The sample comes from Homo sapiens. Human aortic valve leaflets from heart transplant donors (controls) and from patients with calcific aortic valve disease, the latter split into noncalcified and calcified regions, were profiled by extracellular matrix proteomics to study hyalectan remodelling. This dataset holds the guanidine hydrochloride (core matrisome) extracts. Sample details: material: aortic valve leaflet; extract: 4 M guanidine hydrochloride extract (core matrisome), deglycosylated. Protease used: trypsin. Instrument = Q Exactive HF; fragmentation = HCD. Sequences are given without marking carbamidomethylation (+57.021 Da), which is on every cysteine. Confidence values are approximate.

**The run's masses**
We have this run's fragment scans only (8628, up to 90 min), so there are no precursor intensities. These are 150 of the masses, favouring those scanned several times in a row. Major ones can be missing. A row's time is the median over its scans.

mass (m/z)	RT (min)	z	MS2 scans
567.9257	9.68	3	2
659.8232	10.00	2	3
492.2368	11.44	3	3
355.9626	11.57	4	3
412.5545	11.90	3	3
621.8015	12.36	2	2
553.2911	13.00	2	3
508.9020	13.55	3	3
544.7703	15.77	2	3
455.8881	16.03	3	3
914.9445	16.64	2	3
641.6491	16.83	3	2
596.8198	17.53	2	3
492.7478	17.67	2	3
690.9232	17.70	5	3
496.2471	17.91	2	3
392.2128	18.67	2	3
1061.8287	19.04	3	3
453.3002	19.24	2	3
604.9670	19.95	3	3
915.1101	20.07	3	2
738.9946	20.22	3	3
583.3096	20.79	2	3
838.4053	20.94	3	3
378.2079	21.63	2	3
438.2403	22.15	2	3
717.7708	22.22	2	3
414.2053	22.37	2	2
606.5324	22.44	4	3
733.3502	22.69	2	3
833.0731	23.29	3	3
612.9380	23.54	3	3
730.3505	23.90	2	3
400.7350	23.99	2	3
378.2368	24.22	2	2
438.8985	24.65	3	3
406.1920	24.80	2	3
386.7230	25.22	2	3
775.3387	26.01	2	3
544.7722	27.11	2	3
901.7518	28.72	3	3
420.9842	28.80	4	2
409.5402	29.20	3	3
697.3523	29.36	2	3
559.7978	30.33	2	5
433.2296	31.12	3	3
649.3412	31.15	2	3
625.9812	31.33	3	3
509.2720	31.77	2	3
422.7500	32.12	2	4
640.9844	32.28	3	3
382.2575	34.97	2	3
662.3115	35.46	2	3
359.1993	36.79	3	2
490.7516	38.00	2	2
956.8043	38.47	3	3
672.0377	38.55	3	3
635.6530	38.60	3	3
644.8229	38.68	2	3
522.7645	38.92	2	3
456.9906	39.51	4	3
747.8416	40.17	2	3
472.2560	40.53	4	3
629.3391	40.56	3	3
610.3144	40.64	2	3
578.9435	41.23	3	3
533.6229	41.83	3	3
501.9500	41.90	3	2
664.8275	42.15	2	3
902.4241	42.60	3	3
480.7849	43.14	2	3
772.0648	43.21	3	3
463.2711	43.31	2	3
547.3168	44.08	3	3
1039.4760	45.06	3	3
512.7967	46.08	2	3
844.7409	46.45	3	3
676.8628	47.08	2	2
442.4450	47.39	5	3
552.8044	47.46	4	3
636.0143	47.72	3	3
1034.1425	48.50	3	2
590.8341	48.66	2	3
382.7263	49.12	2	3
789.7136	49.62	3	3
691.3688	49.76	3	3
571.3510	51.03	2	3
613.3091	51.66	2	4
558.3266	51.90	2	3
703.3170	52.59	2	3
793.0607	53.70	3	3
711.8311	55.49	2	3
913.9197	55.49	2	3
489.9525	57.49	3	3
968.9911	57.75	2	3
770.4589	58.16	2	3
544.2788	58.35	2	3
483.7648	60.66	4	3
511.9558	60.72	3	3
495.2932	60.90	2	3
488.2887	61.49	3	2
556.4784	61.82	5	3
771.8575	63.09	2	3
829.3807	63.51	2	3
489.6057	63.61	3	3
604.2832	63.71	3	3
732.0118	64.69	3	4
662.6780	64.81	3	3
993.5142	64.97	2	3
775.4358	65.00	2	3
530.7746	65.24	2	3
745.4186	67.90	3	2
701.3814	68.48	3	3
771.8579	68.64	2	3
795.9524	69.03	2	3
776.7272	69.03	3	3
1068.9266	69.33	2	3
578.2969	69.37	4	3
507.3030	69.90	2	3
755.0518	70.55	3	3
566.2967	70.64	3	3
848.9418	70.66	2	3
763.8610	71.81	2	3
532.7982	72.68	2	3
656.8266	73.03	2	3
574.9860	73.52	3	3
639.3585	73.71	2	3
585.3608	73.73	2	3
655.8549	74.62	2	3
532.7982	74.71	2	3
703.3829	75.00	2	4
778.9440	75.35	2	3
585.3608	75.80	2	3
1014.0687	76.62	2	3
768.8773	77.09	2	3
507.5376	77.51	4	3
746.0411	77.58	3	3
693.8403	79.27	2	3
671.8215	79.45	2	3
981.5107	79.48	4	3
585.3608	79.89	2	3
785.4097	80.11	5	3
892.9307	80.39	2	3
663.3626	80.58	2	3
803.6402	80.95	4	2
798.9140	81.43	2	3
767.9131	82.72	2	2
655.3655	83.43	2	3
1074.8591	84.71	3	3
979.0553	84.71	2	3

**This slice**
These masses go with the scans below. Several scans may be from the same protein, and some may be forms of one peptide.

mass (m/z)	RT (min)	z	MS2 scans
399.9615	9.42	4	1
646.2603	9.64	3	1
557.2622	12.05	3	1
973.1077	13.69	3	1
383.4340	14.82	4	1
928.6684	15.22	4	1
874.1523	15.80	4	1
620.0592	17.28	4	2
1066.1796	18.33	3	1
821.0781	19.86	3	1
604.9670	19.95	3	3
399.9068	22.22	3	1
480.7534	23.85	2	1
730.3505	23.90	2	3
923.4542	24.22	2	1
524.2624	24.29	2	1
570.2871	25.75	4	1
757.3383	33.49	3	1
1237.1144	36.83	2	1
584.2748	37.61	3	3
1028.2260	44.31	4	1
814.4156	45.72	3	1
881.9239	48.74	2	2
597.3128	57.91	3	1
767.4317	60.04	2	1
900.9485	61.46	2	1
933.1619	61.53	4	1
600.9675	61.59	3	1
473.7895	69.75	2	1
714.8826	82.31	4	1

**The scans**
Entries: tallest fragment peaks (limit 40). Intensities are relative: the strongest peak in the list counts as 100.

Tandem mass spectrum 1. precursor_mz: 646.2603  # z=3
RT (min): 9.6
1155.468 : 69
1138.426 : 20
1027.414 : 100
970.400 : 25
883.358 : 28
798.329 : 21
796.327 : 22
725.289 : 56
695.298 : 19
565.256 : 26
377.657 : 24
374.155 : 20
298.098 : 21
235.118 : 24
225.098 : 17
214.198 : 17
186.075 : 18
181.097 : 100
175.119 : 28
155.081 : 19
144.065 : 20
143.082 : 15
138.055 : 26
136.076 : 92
Assignments: 136.076 is imm(Y), 175.119 is y1, 225.098 is HS internal, 235.118 is PH internal, 298.098 is CH internal, 565.256 is y4, 695.298 is y12^2+, 725.289 is y5, 796.327 is y6, 798.329 is y14-18^2+, 883.358 is y7, 970.400 is y8, 1027.414 is y9, 1155.468 is y10
First choice: YCHSPHQGSSACMVCR, very high, 99%
Source protein: Dickkopf-related protein 2 (DKK2, Q9UBU2)

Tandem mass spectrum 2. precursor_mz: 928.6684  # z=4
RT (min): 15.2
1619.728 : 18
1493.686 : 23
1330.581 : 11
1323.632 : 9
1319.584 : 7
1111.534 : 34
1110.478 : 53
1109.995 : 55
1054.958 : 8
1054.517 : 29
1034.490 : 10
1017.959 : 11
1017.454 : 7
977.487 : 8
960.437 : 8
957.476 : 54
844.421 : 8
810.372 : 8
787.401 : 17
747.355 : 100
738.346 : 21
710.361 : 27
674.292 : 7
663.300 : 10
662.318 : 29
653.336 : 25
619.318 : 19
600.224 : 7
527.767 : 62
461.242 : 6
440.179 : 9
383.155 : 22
Assignments: 383.155 is P[+15.9949]GPD internal, 440.179 is P[+15.9949]GPDG internal, 461.242 is y4, 527.767 is y11^2+, 600.224 is P[+15.9949]GEDGQ internal, 619.318 is y6, 653.336 is b7, 662.318 is y14^2+, 710.361 is b8, 738.346 is y16-18^2+, 747.355 is y16^2+, 787.401 is y8, 810.372 is b18^2+, 844.421 is y9, 957.476 is y10, 960.437 is b11-17, 977.487 is b11, 1017.454 is b22^2+, 1017.959 is b22^2+ M+1, 1034.490 is b12, 1054.517 is y11, 1109.995 is b24^2+, 1111.534 is y12, 1319.584 is b15, 1323.632 is y14, 1330.581 is y28-18^2+, 1493.686 is y16, 1619.728 is b18
First choice: VGDRGPAGPP[+15.9949]GGP[+15.9949]GDKGDP[+15.9949]GEDGQP[+15.9949]GPDGPP[+15.9949]GPAGTTGQR, very low, 35%
Source protein: Collagen alpha-2(V) chain (COL5A2, P05997), if the peptide is right

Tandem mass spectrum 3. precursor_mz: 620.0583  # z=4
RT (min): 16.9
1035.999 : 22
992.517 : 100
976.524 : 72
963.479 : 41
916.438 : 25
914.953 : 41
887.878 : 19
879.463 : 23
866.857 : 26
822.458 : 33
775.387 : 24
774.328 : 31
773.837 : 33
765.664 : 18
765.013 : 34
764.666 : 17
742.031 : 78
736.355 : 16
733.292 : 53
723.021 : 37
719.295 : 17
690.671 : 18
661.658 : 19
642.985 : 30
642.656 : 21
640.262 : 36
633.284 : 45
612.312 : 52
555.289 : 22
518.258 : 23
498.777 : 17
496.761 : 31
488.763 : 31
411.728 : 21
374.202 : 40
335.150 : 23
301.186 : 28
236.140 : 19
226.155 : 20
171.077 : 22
Assignments: 171.077 is P[+15.9949]G internal, 226.155 is a3, 236.140 is b3-18, 411.728 is y8^2+, 496.761 is y10^2+, 555.289 is y5, 612.312 is y6, 642.656 is y20^3+, 642.985 is y20^3+ M+1, 661.658 is y21^3+, 690.671 is y22^3+, 723.021 is y23^3+, 742.031 is y24^3+, 822.458 is y8, 879.463 is y9, 914.953 is y19^2+, 963.479 is y20^2+, 992.517 is y10
First choice: GPVGPSGPPGKDGTSGHP[+15.9949]GPIGP[+15.9949]P[+15.9949]GPR, very low, 10%; GPVGPSGPPGKDGTSGHP[+15.9949]GPIGPP[+15.9949]GP[+15.9949]R, very low, 10%; GPVGPSGPP[+15.9949]GKDGTSGHPGPIGP[+15.9949]P[+15.9949]GPR, very low, 10%; GPVGPSGPP[+15.9949]GKDGTSGHPGPIGPP[+15.9949]GP[+15.9949]R, very low, 10%
Source protein: Collagen alpha-1(III) chain (COL3A1, P02461), if the peptide is right

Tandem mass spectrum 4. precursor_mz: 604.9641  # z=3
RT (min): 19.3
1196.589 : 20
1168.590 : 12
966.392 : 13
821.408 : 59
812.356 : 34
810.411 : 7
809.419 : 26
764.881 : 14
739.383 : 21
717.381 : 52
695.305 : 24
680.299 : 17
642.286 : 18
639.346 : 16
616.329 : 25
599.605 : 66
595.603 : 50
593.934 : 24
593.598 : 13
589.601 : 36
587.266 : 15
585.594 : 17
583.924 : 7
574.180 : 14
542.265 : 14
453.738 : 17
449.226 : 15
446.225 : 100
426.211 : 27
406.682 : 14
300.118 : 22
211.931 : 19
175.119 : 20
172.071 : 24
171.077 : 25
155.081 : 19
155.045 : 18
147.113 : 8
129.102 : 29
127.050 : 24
Assignments: 129.102 is y1-18, 147.113 is y1, 155.045 is b2-17, 172.071 is b2, 300.118 is P[+15.9949]GE internal, 446.225 is y4, 616.329 is y6, 642.286 is P[+15.9949]GERGE internal, 717.381 is y7, 764.881 is y15^2+, 821.408 is y16^2+, 966.392 is b10-17, 1168.590 is y12-18
First choice: GNP[+15.9949]GERGEP[+15.9949]GITGLP[+15.9949]GEK, low, 40%
Source protein: Collagen alpha-2(V) chain (COL5A2, P05997), if the peptide is right

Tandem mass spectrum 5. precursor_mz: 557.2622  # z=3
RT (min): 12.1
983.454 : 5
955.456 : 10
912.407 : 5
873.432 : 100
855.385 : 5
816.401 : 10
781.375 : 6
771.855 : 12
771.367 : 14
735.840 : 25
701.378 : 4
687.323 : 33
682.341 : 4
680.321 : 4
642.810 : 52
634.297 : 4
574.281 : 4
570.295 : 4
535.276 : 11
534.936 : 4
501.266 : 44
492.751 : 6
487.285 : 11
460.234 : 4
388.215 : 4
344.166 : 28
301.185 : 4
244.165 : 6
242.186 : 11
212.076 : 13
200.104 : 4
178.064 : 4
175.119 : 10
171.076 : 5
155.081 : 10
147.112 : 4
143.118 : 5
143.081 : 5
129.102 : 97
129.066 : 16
Assignments: 129.066 is b2, 175.119 is y1, 200.104 is b3, 344.166 is y7^2+, 460.234 is y4, 574.281 is y6, 634.297 is y13-17^2+, 642.810 is y13^2+, 687.323 is y7, 735.840 is y15^2+, 771.367 is y16^2+, 955.456 is a11, 983.454 is b11
First choice: GAAGEP[+15.9949]GRDGVP[+15.9949]GGPGMR, very low, 35%
Source protein: Collagen alpha-1(III) chain (COL3A1, P02461), if the peptide is right

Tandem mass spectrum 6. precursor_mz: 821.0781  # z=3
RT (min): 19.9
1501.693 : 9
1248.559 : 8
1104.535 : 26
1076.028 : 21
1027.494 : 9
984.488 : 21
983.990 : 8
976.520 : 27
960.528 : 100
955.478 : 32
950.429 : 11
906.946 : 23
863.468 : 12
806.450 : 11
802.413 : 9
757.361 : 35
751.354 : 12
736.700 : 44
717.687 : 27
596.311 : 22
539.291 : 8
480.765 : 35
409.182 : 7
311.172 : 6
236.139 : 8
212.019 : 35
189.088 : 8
Assignments: 189.088 is TS internal, 236.139 is b3-18, 311.172 is b4, 480.765 is y10^2+, 539.291 is y5, 596.311 is y6, 736.700 is y24^3+, 751.354 is b17^2+, 806.450 is y8, 863.468 is y9, 906.946 is y19^2+, 955.478 is y20^2+, 960.528 is y10, 983.990 is y21^2+, 1027.494 is y22^2+, 1076.028 is y23^2+, 1104.535 is y24^2+, 1501.693 is b17
First choice: GPVGPSGPP[+15.9949]GKDGTSGHPGPIGPP[+15.9949]GPR, very low, 35%
Source protein: Collagen alpha-1(III) chain (COL3A1, P02461), if the peptide is right

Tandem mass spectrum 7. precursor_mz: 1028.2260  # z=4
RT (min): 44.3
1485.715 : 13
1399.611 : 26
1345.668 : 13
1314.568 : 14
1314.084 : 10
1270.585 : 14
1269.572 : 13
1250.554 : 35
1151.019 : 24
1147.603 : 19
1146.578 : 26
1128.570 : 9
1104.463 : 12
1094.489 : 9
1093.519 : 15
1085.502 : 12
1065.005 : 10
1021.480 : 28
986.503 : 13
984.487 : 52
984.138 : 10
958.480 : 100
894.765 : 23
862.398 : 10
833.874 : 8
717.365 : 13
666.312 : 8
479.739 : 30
Assignments: nothing assigned
First choice: unassigned

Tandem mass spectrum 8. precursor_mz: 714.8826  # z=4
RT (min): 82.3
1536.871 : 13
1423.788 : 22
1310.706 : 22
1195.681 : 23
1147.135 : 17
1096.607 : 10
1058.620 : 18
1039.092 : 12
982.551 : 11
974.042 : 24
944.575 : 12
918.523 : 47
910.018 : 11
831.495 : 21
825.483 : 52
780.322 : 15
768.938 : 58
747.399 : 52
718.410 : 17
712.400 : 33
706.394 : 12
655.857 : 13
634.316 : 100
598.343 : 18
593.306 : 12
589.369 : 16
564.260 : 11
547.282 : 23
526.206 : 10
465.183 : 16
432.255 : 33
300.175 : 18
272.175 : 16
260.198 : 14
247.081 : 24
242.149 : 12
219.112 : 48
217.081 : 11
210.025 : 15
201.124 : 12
Assignments: 201.124 is VT internal, 217.081 is TD internal, 219.112 is b2, 242.149 is LQ internal, 260.198 is y2, 589.369 is y5, 598.343 is y10^2+, 655.857 is y11^2+, 712.400 is y12^2+, 718.410 is y6, 768.938 is y13^2+, 825.483 is y14^2+, 831.495 is y7, 910.018 is y15-17^2+, 918.523 is y15^2+, 944.575 is y8, 974.042 is y16-17^2+, 982.551 is y16^2+, 1039.092 is y17^2+, 1058.620 is y9, 1096.607 is y18^2+, 1147.135 is y19^2+, 1195.681 is y10, 1310.706 is y11, 1423.788 is y12, 1536.871 is y13
First choice: AFEN[+0.9840]VTDLQWLILDHNLLENSKIK isolated at M+2, moderate, 65%; AFENVTDLQWLILDHNLLENSKIK isolated at M+3, very low, 20%
Source protein: Lumican (LUM, P51884)

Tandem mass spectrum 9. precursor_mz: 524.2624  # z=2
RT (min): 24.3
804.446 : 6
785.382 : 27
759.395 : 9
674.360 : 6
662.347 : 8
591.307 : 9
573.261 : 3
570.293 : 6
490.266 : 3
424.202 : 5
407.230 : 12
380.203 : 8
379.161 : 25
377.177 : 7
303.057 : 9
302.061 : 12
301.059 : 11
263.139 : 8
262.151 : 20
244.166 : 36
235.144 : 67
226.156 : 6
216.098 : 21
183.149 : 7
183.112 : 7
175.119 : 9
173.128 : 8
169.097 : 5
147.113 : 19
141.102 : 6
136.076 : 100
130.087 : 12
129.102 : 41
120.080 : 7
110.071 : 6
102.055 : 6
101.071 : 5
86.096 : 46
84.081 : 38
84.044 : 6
Assignments: 84.044 is imm(Q-17), 84.081 is imm(K-17), 101.071 is imm(Q), 129.102 is y1-18, 130.087 is y1-17, 136.076 is imm(Y), 147.113 is y1, 216.098 is SQ internal, 226.156 is y2-18, 235.144 is a2, 244.166 is y2, 263.139 is b2, 379.161 is SQY internal, 407.230 is y3, 570.293 is y4, 785.382 is y6
First choice: YVSQYYPK, very high, 99%
Source protein: Heterochromatin protein 1-binding protein 3 (HP1BP3, Q5SSJ5)

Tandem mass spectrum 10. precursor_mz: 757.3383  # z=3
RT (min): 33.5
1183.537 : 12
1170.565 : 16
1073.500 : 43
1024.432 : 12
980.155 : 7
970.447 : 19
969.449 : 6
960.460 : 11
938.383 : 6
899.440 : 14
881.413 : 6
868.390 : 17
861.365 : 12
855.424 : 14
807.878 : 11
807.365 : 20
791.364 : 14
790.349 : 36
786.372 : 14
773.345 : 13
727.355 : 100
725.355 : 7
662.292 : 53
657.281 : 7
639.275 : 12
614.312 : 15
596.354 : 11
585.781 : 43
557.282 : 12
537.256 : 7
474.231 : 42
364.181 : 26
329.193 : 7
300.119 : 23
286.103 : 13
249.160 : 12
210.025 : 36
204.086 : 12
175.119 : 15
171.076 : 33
Assignments: 175.119 is y1, 286.103 is P[+15.9949]GD internal, 300.119 is P[+15.9949]GE internal, 474.231 is y4, 537.256 is y10^2+, 585.781 is y11^2+, 639.275 is b8-18, 657.281 is b8, 662.292 is y6, 790.349 is y7, 807.365 is y16^2+, 960.460 is y9, 969.449 is y20-18^2+, 1073.500 is y10, 1170.565 is y11
First choice: GSP[+15.9949]GPSGTP[+15.9949]GDTGPP[+15.9949]GLQGMP[+15.9949]GER, very low, 35%
Source protein: Collagen alpha-2(V) chain (COL5A2, P05997), if the peptide is right

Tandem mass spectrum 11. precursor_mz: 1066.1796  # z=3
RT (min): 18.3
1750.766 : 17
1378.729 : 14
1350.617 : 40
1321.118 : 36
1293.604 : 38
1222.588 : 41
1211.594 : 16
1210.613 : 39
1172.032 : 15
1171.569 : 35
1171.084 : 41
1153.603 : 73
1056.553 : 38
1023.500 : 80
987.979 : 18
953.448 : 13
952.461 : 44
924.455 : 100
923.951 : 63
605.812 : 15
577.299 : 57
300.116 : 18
Assignments: 300.116 is P[+15.9949]GE internal, 577.299 is y11^2+, 605.812 is y12^2+, 923.951 is y20^2+, 924.455 is y20^2+ M+1, 952.461 is y21^2+, 953.448 is b11, 987.979 is y22^2+, 1056.553 is y10, 1153.603 is y11, 1171.084 is y26^2+, 1210.613 is y12, 1222.588 is b14, 1293.604 is b15, 1321.118 is y30^2+, 1350.617 is b16, 1378.729 is y14
First choice: GAP[+15.9949]GEKGEGGPP[+15.9949]GVAGPP[+15.9949]GGSGPAGPP[+15.9949]GP[+15.9949]QGVKGER, very low, 25%; GAP[+15.9949]GEKGEGGPP[+15.9949]GVAGPP[+15.9949]GGSGPAGP[+15.9949]P[+15.9949]GPQGVKGER, very low, 10%
Source protein: Collagen alpha-1(III) chain (COL3A1, P02461), if the peptide is right

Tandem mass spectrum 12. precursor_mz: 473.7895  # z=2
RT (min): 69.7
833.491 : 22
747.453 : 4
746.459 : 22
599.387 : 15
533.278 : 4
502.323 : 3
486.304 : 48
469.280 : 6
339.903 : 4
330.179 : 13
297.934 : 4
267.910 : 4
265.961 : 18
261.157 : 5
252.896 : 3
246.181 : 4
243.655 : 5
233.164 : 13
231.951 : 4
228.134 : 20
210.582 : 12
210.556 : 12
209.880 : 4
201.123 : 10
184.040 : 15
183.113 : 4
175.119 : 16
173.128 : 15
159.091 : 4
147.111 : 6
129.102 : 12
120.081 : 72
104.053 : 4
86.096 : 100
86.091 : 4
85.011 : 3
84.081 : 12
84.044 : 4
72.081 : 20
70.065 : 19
Assignments: 70.065 is imm(P), 86.096 is imm(L/I), 120.081 is imm(F), 173.128 is a2, 175.119 is y1, 183.113 is b2-18, 201.123 is b2, 233.164 is FL-28 internal, 243.655 is y4^2+, 261.157 is FL internal, 330.179 is b3-18, 469.280 is y4-17, 486.304 is y4, 599.387 is y5, 746.459 is y6, 833.491 is y7
First choice: ISFLPLTR, very high, 99%
Source protein: Kinase suppressor of Ras 1 (KSR1, Q8IVT5)

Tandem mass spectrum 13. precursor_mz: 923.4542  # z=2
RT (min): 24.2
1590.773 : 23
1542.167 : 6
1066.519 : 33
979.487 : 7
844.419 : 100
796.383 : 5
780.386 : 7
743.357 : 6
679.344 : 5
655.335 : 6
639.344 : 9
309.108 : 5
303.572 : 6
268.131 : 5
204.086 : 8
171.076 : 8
Assignments: 171.076 is P[+15.9949]G internal, 268.131 is GPP[+15.9949] internal, 639.344 is y7, 679.344 is y8-17, 780.386 is b9, 844.419 is y19^2+, 979.487 is y11, 1066.519 is y12, 1590.773 is y18
First choice: TGPP[+15.9949]GPSGISGP[+15.9949]P[+15.9949]GPP[+15.9949]GPAGK, very low, 15%; TGPP[+15.9949]GPSGISGPP[+15.9949]GP[+15.9949]P[+15.9949]GPAGK, very low, 5%; TGPP[+15.9949]GPSGISGPP[+15.9949]GPP[+15.9949]GP[+15.9949]AGK, very low, 5%
Source protein: Collagen alpha-2(I) chain (COL1A2, P08123), if the peptide is right

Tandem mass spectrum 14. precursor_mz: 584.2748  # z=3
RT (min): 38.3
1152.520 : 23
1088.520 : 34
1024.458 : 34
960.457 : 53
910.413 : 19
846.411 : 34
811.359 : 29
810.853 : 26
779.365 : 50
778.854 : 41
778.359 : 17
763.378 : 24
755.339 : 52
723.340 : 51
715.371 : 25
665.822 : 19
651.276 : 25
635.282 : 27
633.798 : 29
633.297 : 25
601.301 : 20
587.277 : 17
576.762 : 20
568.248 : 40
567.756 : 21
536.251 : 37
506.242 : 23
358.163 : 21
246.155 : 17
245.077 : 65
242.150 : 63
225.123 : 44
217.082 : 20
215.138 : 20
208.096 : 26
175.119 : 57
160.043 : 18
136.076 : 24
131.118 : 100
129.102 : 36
Assignments: 175.119 is y1, 225.123 is b2-17, 242.150 is b2, 246.155 is y2, 358.163 is DEI internal, 506.242 is y4, 567.756 is y9-18^2+, 568.248 is y9-17^2+, 576.762 is y9^2+, 601.301 is y10-64^2+, 633.297 is y10^2+, 633.798 is y10^2+ M+1, 635.282 is y5, 723.340 is y12-64^2+, 755.339 is y12^2+, 763.378 is y6, 810.853 is y13-17^2+, 811.359 is y13-17^2+ M+1, 846.411 is y7-64, 910.413 is y7, 960.457 is y8-64, 1024.458 is y8, 1088.520 is y9-64, 1152.520 is y9
First choice: LQDEIQNM[+15.9949]KEEMAR, high, 95%; LQDEIQNMKEEM[+15.9949]AR, very low, 5%
Source protein: Vimentin (VIM, P08670)

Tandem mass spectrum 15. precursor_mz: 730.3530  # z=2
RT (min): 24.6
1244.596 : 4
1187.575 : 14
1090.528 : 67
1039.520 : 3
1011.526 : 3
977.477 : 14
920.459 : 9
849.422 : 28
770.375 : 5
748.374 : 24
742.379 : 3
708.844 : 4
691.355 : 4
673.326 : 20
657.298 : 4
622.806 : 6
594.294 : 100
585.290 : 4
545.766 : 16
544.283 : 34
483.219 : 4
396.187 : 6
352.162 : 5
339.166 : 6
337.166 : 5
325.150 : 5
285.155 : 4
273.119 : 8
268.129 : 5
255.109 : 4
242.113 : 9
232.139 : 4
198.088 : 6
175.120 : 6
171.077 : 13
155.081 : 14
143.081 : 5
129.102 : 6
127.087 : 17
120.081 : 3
Assignments: nothing assigned
First choice: no reliable match

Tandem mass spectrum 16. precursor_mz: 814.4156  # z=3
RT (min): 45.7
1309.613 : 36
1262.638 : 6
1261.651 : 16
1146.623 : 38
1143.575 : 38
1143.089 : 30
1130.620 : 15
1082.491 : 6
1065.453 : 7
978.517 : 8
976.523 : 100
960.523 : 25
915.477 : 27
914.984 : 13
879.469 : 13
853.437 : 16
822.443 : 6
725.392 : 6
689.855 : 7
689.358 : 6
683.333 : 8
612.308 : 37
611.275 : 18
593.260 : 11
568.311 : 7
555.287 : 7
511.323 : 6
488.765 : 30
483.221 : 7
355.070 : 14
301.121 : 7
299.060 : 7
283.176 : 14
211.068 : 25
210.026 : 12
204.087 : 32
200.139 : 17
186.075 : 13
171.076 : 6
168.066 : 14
Assignments: 283.176 is GKP internal, 488.765 is b11^2+, 555.287 is y5, 612.308 is y6, 725.392 is b8, 822.443 is b9, 879.469 is b10, 915.477 is b21^2+, 976.523 is b11
First choice: GARGPTGKPGPKGTSGGDGPPGPPGER, low, 60%
Source protein: Collagen alpha-1(XI) chain (COL11A1, P12107), if the peptide is right

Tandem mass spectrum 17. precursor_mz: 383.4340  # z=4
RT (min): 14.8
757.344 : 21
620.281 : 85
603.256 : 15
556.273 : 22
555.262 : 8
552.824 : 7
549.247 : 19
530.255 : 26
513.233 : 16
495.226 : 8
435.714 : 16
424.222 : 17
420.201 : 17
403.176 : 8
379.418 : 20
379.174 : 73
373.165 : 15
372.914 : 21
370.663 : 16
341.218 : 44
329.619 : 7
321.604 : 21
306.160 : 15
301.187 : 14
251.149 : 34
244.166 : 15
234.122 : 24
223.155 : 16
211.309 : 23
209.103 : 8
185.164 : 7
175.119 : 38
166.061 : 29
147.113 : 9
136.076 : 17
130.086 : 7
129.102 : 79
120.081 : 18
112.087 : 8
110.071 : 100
Assignments: 110.071 is imm(H), 112.087 is imm(R-17), 175.119 is y1, 209.103 is HA internal, 223.155 is IH-28 internal, 251.149 is IH internal, 301.187 is b3, 306.160 is y2, 370.663 is y6-17^2+, 379.174 is y6^2+, 403.176 is y3-17, 420.201 is y3, 435.714 is y7^2+, 513.233 is b5-17, 530.255 is b5, 549.247 is y4, 556.273 is b10^2+, 603.256 is y5-17, 620.281 is y5, 757.344 is y6
First choice: KTANDMIHAENMR, very high, 99%
Source protein: Moesin (MSN, P26038)

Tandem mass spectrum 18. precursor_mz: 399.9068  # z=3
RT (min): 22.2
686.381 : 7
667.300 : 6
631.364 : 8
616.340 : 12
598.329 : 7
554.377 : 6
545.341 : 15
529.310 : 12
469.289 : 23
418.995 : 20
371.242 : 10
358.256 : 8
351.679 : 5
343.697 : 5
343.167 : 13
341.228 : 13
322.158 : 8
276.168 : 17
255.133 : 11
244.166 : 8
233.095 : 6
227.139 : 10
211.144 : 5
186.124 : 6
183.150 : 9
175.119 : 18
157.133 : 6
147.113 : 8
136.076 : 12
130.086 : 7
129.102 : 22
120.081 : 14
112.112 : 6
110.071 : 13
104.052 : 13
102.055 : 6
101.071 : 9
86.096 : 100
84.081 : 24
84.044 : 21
Assignments: 84.044 is imm(Q-17), 86.096 is imm(L/I), 101.071 is imm(Q), 175.119 is y1, 186.124 is y3^2+, 341.228 is b3, 371.242 is y3, 469.289 is b4, 529.310 is y5, 598.329 is y6-18, 616.340 is y6
First choice: RALQLSGTPVR, very high, 99%
Source protein: Serine protease HTRA3 (HTRA3, P83110)

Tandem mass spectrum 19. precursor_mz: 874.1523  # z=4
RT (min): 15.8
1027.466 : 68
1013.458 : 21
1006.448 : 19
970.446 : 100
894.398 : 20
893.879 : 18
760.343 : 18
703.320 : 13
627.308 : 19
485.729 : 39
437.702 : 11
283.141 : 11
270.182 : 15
Assignments: 270.182 is b3, 283.141 is QGP internal, 485.729 is y10^2+, 703.320 is y7, 760.343 is y8, 970.446 is y10, 1013.458 is y33^3+, 1027.466 is y11
First choice: GLVGEP[+15.9949]GP[+15.9949]AGSKGESGNKGEP[+15.9949]GSAGP[+15.9949]QGPP[+15.9949]GPSGEEGK, very low, 35%
Source protein: Collagen alpha-2(I) chain (COL1A2, P08123), if the peptide is right

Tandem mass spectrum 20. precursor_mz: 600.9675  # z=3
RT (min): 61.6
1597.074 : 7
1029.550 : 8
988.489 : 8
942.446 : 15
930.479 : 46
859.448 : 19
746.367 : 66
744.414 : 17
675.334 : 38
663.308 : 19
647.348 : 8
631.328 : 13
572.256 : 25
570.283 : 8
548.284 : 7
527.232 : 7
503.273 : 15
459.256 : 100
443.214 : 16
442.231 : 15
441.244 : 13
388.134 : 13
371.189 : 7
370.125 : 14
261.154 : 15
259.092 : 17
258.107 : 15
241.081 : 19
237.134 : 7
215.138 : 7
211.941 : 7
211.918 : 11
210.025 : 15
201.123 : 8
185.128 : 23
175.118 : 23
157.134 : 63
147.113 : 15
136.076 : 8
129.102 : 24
Assignments: 129.102 is y1-18, 147.113 is y1, 157.134 is a2, 185.128 is b2, 241.081 is EE-18 internal, 258.107 is QE internal, 259.092 is EE internal, 261.154 is y2, 370.125 is EEE-18 internal, 371.189 is ELQ internal, 388.134 is EEE internal, 441.244 is y4-18, 442.231 is y4-17, 443.214 is b4, 459.256 is y4, 570.283 is y5-18, 572.256 is b5, 675.334 is y6, 746.367 is y7, 859.448 is y8, 942.446 is b8, 988.489 is y9
First choice: AIEEELQEIASEPTNK, very high, 99%
Source protein: Matrilin-2 (MATN2, O00339)

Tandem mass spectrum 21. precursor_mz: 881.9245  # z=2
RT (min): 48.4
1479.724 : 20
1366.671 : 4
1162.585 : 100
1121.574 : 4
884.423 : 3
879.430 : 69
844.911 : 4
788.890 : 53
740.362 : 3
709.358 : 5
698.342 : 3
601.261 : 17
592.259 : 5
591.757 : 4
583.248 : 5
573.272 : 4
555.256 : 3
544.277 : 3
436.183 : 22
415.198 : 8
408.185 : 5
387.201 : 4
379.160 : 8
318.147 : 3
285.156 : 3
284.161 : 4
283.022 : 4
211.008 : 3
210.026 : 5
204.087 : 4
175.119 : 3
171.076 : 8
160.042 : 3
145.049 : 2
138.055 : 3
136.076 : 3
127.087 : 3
Assignments: 171.076 is P[+15.9949]G internal, 175.119 is y1, 284.161 is P[+15.9949]GL internal, 318.147 is P[+15.9949]GF internal, 379.160 is b4-18, 415.198 is PP[+15.9949]GF internal, 436.183 is b5-18, 583.248 is b6-18, 601.261 is b6, 709.358 is y7, 740.362 is y15^2+, 788.890 is y16^2+, 879.430 is y9, 884.423 is b9, 1162.585 is y12, 1366.671 is y14, 1479.724 is y15
First choice: EGPP[+15.9949]GFP[+15.9949]GLP[+15.9949]GPP[+15.9949]GPP[+15.9949]GR, very low, 30%
Source protein: Collagen alpha-1(XVIII) chain (COL18A1, P39060), if the peptide is right

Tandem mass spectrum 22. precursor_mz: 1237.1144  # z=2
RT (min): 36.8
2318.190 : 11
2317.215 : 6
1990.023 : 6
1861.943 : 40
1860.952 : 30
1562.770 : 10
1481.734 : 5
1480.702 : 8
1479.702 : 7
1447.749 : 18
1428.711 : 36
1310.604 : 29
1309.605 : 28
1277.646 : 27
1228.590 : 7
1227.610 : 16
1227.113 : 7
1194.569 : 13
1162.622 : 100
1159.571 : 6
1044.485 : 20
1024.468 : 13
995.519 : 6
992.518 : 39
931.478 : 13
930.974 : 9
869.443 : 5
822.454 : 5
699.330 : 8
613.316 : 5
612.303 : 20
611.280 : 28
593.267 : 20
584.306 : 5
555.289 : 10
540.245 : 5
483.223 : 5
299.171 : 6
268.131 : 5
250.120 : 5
Assignments: 268.131 is P[+15.9949]GP internal, 555.289 is y5, 612.303 is y6, 613.316 is b7, 930.974 is y20^2+, 931.478 is b21^2+, 1228.590 is p-17^2+, 1277.646 is b14-17, 1562.770 is y17, 1860.952 is y20, 1861.943 is b21
First choice: GARGP[+15.9949]TGKP[+15.9949]GPKGTSGGDGPPGPPGER, very low, 20%; GARGP[+15.9949]TGKPGPKGTSGGDGPP[+15.9949]GPPGER, very low, 5%
Source protein: Collagen alpha-1(XI) chain (COL11A1, P12107), if the peptide is right

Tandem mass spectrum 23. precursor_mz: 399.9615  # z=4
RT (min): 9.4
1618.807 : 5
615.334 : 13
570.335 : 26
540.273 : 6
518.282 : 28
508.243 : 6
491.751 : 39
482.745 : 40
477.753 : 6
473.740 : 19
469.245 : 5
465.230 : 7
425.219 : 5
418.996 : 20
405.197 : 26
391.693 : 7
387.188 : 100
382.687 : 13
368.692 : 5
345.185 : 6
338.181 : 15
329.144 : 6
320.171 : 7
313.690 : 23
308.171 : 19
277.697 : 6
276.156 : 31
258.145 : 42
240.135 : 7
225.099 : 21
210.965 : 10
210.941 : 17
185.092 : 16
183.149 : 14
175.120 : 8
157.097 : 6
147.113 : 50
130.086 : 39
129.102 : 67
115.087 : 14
Assignments: 129.102 is y1-18, 130.086 is y1-17, 147.113 is y1, 157.097 is PS-28 internal, 185.092 is PS internal, 225.099 is SH internal, 258.145 is y2-18, 276.156 is y2, 308.171 is y5^2+, 320.171 is b3-18, 329.144 is PSGS internal, 338.181 is b3, 387.188 is y3-18, 405.197 is y3, 425.219 is b4, 482.745 is b10-18^2+, 491.751 is b10^2+, 518.282 is y4, 540.273 is b11^2+, 615.334 is y5
First choice: LSHSTKPSGSPLEEK, very high, 99%
Source protein: Matrilin-2 (MATN2, O00339)

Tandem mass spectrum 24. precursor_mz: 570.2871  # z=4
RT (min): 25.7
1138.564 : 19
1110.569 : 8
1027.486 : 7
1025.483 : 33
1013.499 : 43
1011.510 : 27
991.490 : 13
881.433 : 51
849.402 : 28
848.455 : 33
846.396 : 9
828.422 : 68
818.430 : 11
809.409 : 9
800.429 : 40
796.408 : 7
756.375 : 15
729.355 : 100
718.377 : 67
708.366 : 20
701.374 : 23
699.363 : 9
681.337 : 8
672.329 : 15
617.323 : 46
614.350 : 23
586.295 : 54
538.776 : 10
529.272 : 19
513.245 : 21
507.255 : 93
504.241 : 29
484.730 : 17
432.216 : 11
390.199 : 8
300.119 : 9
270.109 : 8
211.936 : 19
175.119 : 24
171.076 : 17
Assignments: 175.119 is y1, 300.119 is P[+15.9949]GE internal, 432.216 is y4, 507.255 is y10^2+, 529.272 is y5, 586.295 is y6, 681.337 is b15-17^2+, 756.375 is b8, 809.409 is b9-18, 1013.499 is y10
First choice: GAP[+15.9949]GFRGPAGPNGIP[+15.9949]GEKGPAGER, very low, 35%
Source protein: Collagen alpha-1(III) chain (COL3A1, P02461), if the peptide is right

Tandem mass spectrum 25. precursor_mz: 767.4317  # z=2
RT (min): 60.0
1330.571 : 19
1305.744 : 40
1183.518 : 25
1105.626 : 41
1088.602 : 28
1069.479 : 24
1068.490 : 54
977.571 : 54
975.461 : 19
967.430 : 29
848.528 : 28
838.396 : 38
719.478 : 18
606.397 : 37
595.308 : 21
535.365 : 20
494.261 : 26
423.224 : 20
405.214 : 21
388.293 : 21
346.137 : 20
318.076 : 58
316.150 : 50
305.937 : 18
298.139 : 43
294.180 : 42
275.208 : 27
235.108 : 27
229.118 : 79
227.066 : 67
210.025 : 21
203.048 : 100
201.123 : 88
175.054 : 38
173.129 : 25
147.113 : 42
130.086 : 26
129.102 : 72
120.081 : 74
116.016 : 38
Assignments: 120.081 is imm(F), 129.102 is y1-18, 130.086 is y1-17, 147.113 is y1, 201.123 is a2, 229.118 is b2, 275.208 is y2, 298.139 is b3-18, 316.150 is b3, 388.293 is y3, 535.365 is y4, 606.397 is y5, 719.478 is y6, 848.528 is y7, 977.571 is y8, 1088.602 is y9-17, 1105.626 is y9, 1305.744 is y11
First choice: VESLQEEIAFLKK, very high, 99%
Source protein: Vimentin (VIM, P08670)

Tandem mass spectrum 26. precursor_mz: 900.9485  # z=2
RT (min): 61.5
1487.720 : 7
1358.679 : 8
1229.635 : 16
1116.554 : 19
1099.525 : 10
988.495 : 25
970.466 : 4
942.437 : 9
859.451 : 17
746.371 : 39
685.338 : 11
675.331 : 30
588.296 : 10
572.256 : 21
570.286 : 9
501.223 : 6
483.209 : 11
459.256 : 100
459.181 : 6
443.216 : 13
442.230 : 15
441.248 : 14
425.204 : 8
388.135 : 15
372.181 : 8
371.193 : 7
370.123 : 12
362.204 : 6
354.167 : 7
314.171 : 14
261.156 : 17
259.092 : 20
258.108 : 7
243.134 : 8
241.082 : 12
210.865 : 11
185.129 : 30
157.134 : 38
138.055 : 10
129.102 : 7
The same neutral mass as scan 20, at another charge and at about the same time. Recurring here: that scan's b5, b8, y2, y4, y6, y7, y8 and y9.
Assignments: 129.102 is y1-18, 157.134 is a2, 185.129 is b2, 241.082 is EE-18 internal, 243.134 is IE internal, 258.108 is QE internal, 259.092 is EE internal, 261.156 is y2, 314.171 is b3, 362.204 is y3, 370.123 is EEE-18 internal, 371.193 is ELQ internal, 388.135 is EEE internal, 425.204 is b4-18, 441.248 is y4-18, 442.230 is y4-17, 443.216 is b4, 459.256 is y4, 570.286 is y5-18, 572.256 is b5, 588.296 is y5, 675.331 is y6, 685.338 is b6, 746.371 is y7, 859.451 is y8, 942.437 is b8, 988.495 is y9, 1099.525 is y10-17, 1116.554 is y10, 1229.635 is y11, 1358.679 is y12, 1487.720 is y13
First choice: AIEEELQEIASEPTNK, very high, 99%
Source protein: Matrilin-2 (MATN2, O00339)

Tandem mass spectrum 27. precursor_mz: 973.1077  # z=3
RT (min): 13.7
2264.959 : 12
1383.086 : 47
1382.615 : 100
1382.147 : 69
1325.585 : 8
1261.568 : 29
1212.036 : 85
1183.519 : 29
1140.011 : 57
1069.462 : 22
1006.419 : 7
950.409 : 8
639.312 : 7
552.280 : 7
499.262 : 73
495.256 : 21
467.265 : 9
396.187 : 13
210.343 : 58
Assignments: 396.187 is b5, 467.265 is a6, 495.256 is b6, 499.262 is y5, 552.280 is b7, 639.312 is b8, 1069.462 is y11, 1140.011 is y24^2+, 1183.519 is y25^2+, 1212.036 is y26^2+, 1261.568 is y27^2+, 1325.585 is y29^2+
First choice: GPP[+15.9949]GAVGSP[+15.9949]GVNGAP[+15.9949]GEAGRDGNP[+15.9949]GNDGPP[+15.9949]GR, very low, 35%
Source protein: Collagen alpha-2(I) chain (COL1A2, P08123), if the peptide is right

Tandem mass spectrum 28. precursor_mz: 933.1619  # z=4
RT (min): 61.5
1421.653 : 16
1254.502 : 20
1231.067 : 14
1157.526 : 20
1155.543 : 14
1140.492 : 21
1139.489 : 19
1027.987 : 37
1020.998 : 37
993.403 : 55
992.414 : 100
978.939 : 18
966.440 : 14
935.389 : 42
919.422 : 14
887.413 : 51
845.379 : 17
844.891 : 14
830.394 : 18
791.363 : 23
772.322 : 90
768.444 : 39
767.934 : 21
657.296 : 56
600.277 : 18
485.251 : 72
Assignments: 485.251 is y3, 600.277 is y4, 657.296 is y5, 772.322 is y6, 830.394 is b9, 844.891 is b19^2+, 887.413 is b10, 935.389 is y7, 992.414 is y8, 1027.987 is b23^2+, 1139.489 is y9, 1140.492 is y9 M+1, 1254.502 is y10, 1421.653 is b16
First choice: GPQGHQGPAGPP[+15.9949]GPP[+15.9949]GP[+15.9949]PGP[+15.9949]PGVSGGGYDFGYDGDFYR, very low, 10%; GPQGHQGPAGP[+15.9949]P[+15.9949]GPPGPP[+15.9949]GP[+15.9949]PGVSGGGYDFGYDGDFYR, very low, 10%; GPQGHQGPAGP[+15.9949]P[+15.9949]GPPGP[+15.9949]PGPP[+15.9949]GVSGGGYDFGYDGDFYR, very low, 10%
Source protein: Collagen alpha-2(I) chain (COL1A2, P08123), if the peptide is right

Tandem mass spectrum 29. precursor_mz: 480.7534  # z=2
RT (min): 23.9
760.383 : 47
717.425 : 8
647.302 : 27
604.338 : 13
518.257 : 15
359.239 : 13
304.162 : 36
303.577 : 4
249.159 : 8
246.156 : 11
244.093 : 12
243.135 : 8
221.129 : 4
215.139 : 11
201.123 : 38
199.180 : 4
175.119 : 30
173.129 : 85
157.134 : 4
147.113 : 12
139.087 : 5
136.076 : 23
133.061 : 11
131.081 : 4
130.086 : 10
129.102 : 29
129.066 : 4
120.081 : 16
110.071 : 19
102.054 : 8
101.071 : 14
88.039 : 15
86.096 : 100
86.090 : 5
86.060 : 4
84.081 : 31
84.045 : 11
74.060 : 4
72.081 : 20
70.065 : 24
Assignments: 72.081 is imm(V), 74.060 is a1, 84.045 is imm(E-18), 86.096 is imm(L/I), 88.039 is imm(D), 102.054 is imm(E), 173.129 is a2, 175.119 is y1, 201.123 is b2, 215.139 is IE-28 internal, 243.135 is IE internal, 304.162 is y2, 518.257 is y4, 647.302 is y5, 760.383 is y6
First choice: TVIEVDER, very high, 99%
Source protein: Protein Z-dependent protease inhibitor (SERPINA10, Q9UK55)

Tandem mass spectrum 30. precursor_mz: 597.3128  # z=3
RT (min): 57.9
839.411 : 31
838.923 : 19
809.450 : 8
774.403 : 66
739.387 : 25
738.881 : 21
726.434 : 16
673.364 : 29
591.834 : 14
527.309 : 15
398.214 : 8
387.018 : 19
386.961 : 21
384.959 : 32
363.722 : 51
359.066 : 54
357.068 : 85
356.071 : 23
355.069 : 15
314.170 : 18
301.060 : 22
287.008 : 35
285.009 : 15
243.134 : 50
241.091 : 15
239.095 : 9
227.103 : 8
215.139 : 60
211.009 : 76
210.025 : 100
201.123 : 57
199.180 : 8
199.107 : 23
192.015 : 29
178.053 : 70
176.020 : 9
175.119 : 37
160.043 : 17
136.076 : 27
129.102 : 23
Assignments: 136.076 is imm(Y), 175.119 is y1, 215.139 is a2, 243.134 is b2, 314.170 is b3, 363.722 is y6^2+, 527.309 is y9^2+, 591.834 is y10^2+, 673.364 is y11^2+, 726.434 is y6, 738.881 is y12^2+, 739.387 is y12^2+ M+1, 774.403 is y13^2+, 838.923 is y14^2+
First choice: LEAMYEVIDQGPIRR, very high, 99%
Source protein: Coiled-coil domain-containing protein 80 (CCDC80, Q76M96)

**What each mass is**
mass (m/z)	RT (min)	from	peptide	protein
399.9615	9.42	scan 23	LSHSTKPSGSPLEEK	MATN2
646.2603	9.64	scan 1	YCHSPHQGSSACMVCR	DKK2
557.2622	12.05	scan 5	GAAGEP[+15.9949]GRDGVP[+15.9949]GGPGMR (only a guess)	COL3A1, if the peptide is right
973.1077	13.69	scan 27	GPP[+15.9949]GAVGSP[+15.9949]GVNGAP[+15.9949]GEAGRDGNP[+15.9949]GNDGPP[+15.9949]GR (only a guess)	COL1A2, if the peptide is right
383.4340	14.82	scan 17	KTANDMIHAENMR	MSN
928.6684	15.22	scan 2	VGDRGPAGPP[+15.9949]GGP[+15.9949]GDKGDP[+15.9949]GEDGQP[+15.9949]GPDGPP[+15.9949]GPAGTTGQR (only a guess)	COL5A2, if the peptide is right
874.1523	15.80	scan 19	GLVGEP[+15.9949]GP[+15.9949]AGSKGESGNKGEP[+15.9949]GSAGP[+15.9949]QGPP[+15.9949]GPSGEEGK (only a guess)	COL1A2, if the peptide is right
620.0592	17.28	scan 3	GPVGPSGPPGKDGTSGHP[+15.9949]GPIGP[+15.9949]P[+15.9949]GPR (only a guess)	COL3A1, if the peptide is right
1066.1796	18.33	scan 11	GAP[+15.9949]GEKGEGGPP[+15.9949]GVAGPP[+15.9949]GGSGPAGPP[+15.9949]GP[+15.9949]QGVKGER (only a guess)	COL3A1, if the peptide is right
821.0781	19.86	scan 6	GPVGPSGPP[+15.9949]GKDGTSGHPGPIGPP[+15.9949]GPR (only a guess)	COL3A1, if the peptide is right
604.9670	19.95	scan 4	GNP[+15.9949]GERGEP[+15.9949]GITGLP[+15.9949]GEK (only a guess)	COL5A2, if the peptide is right
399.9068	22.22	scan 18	RALQLSGTPVR	HTRA3
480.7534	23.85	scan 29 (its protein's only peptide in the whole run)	TVIEVDER	SERPINA10 (rests on one peptide)
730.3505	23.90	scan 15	unlabelled	-
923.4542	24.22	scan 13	TGPP[+15.9949]GPSGISGP[+15.9949]P[+15.9949]GPP[+15.9949]GPAGK (only a guess)	COL1A2, if the peptide is right
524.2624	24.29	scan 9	YVSQYYPK	HP1BP3
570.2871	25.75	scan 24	GAP[+15.9949]GFRGPAGPNGIP[+15.9949]GEKGPAGER (only a guess)	COL3A1, if the peptide is right
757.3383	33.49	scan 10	GSP[+15.9949]GPSGTP[+15.9949]GDTGPP[+15.9949]GLQGMP[+15.9949]GER (only a guess)	COL5A2, if the peptide is right
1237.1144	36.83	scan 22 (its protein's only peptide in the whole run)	GARGP[+15.9949]TGKP[+15.9949]GPKGTSGGDGPPGPPGER (only a guess)	COL11A1, if the peptide is right (rests on one peptide)
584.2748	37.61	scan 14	LQDEIQNM[+15.9949]KEEMAR (site uncertain)	VIM
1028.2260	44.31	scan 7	unlabelled	-
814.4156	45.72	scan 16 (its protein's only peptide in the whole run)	GARGPTGKPGPKGTSGGDGPPGPPGER (uncertain)	COL11A1, if the peptide is right (rests on one peptide)
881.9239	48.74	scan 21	EGPP[+15.9949]GFP[+15.9949]GLP[+15.9949]GPP[+15.9949]GPP[+15.9949]GR (only a guess)	COL18A1, if the peptide is right
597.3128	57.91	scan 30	LEAMYEVIDQGPIRR	CCDC80
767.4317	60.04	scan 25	VESLQEEIAFLKK	VIM
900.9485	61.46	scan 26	AIEEELQEIASEPTNK	MATN2
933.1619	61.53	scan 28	GPQGHQGPAGPP[+15.9949]GPP[+15.9949]GP[+15.9949]PGP[+15.9949]PGVSGGGYDFGYDGDFYR (only a guess)	COL1A2, if the peptide is right
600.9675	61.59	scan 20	AIEEELQEIASEPTNK	MATN2
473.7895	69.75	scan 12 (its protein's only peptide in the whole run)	ISFLPLTR	KSR1 (rests on one peptide)
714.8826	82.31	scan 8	AFEN[+0.9840]VTDLQWLILDHNLLENSKIK isolated at M+2 (uncertain)	LUM

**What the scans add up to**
- Scans 14 and 25: 2 peptides of Vimentin (VIM, P08670). These scans cover residues 224-236 and 365-378 of its 466 residues.
- Scans 20, 23 and 26: 2 peptides of Matrilin-2 (MATN2, O00339). These scans cover residues 797-812 and 898-912 of its 956 residues.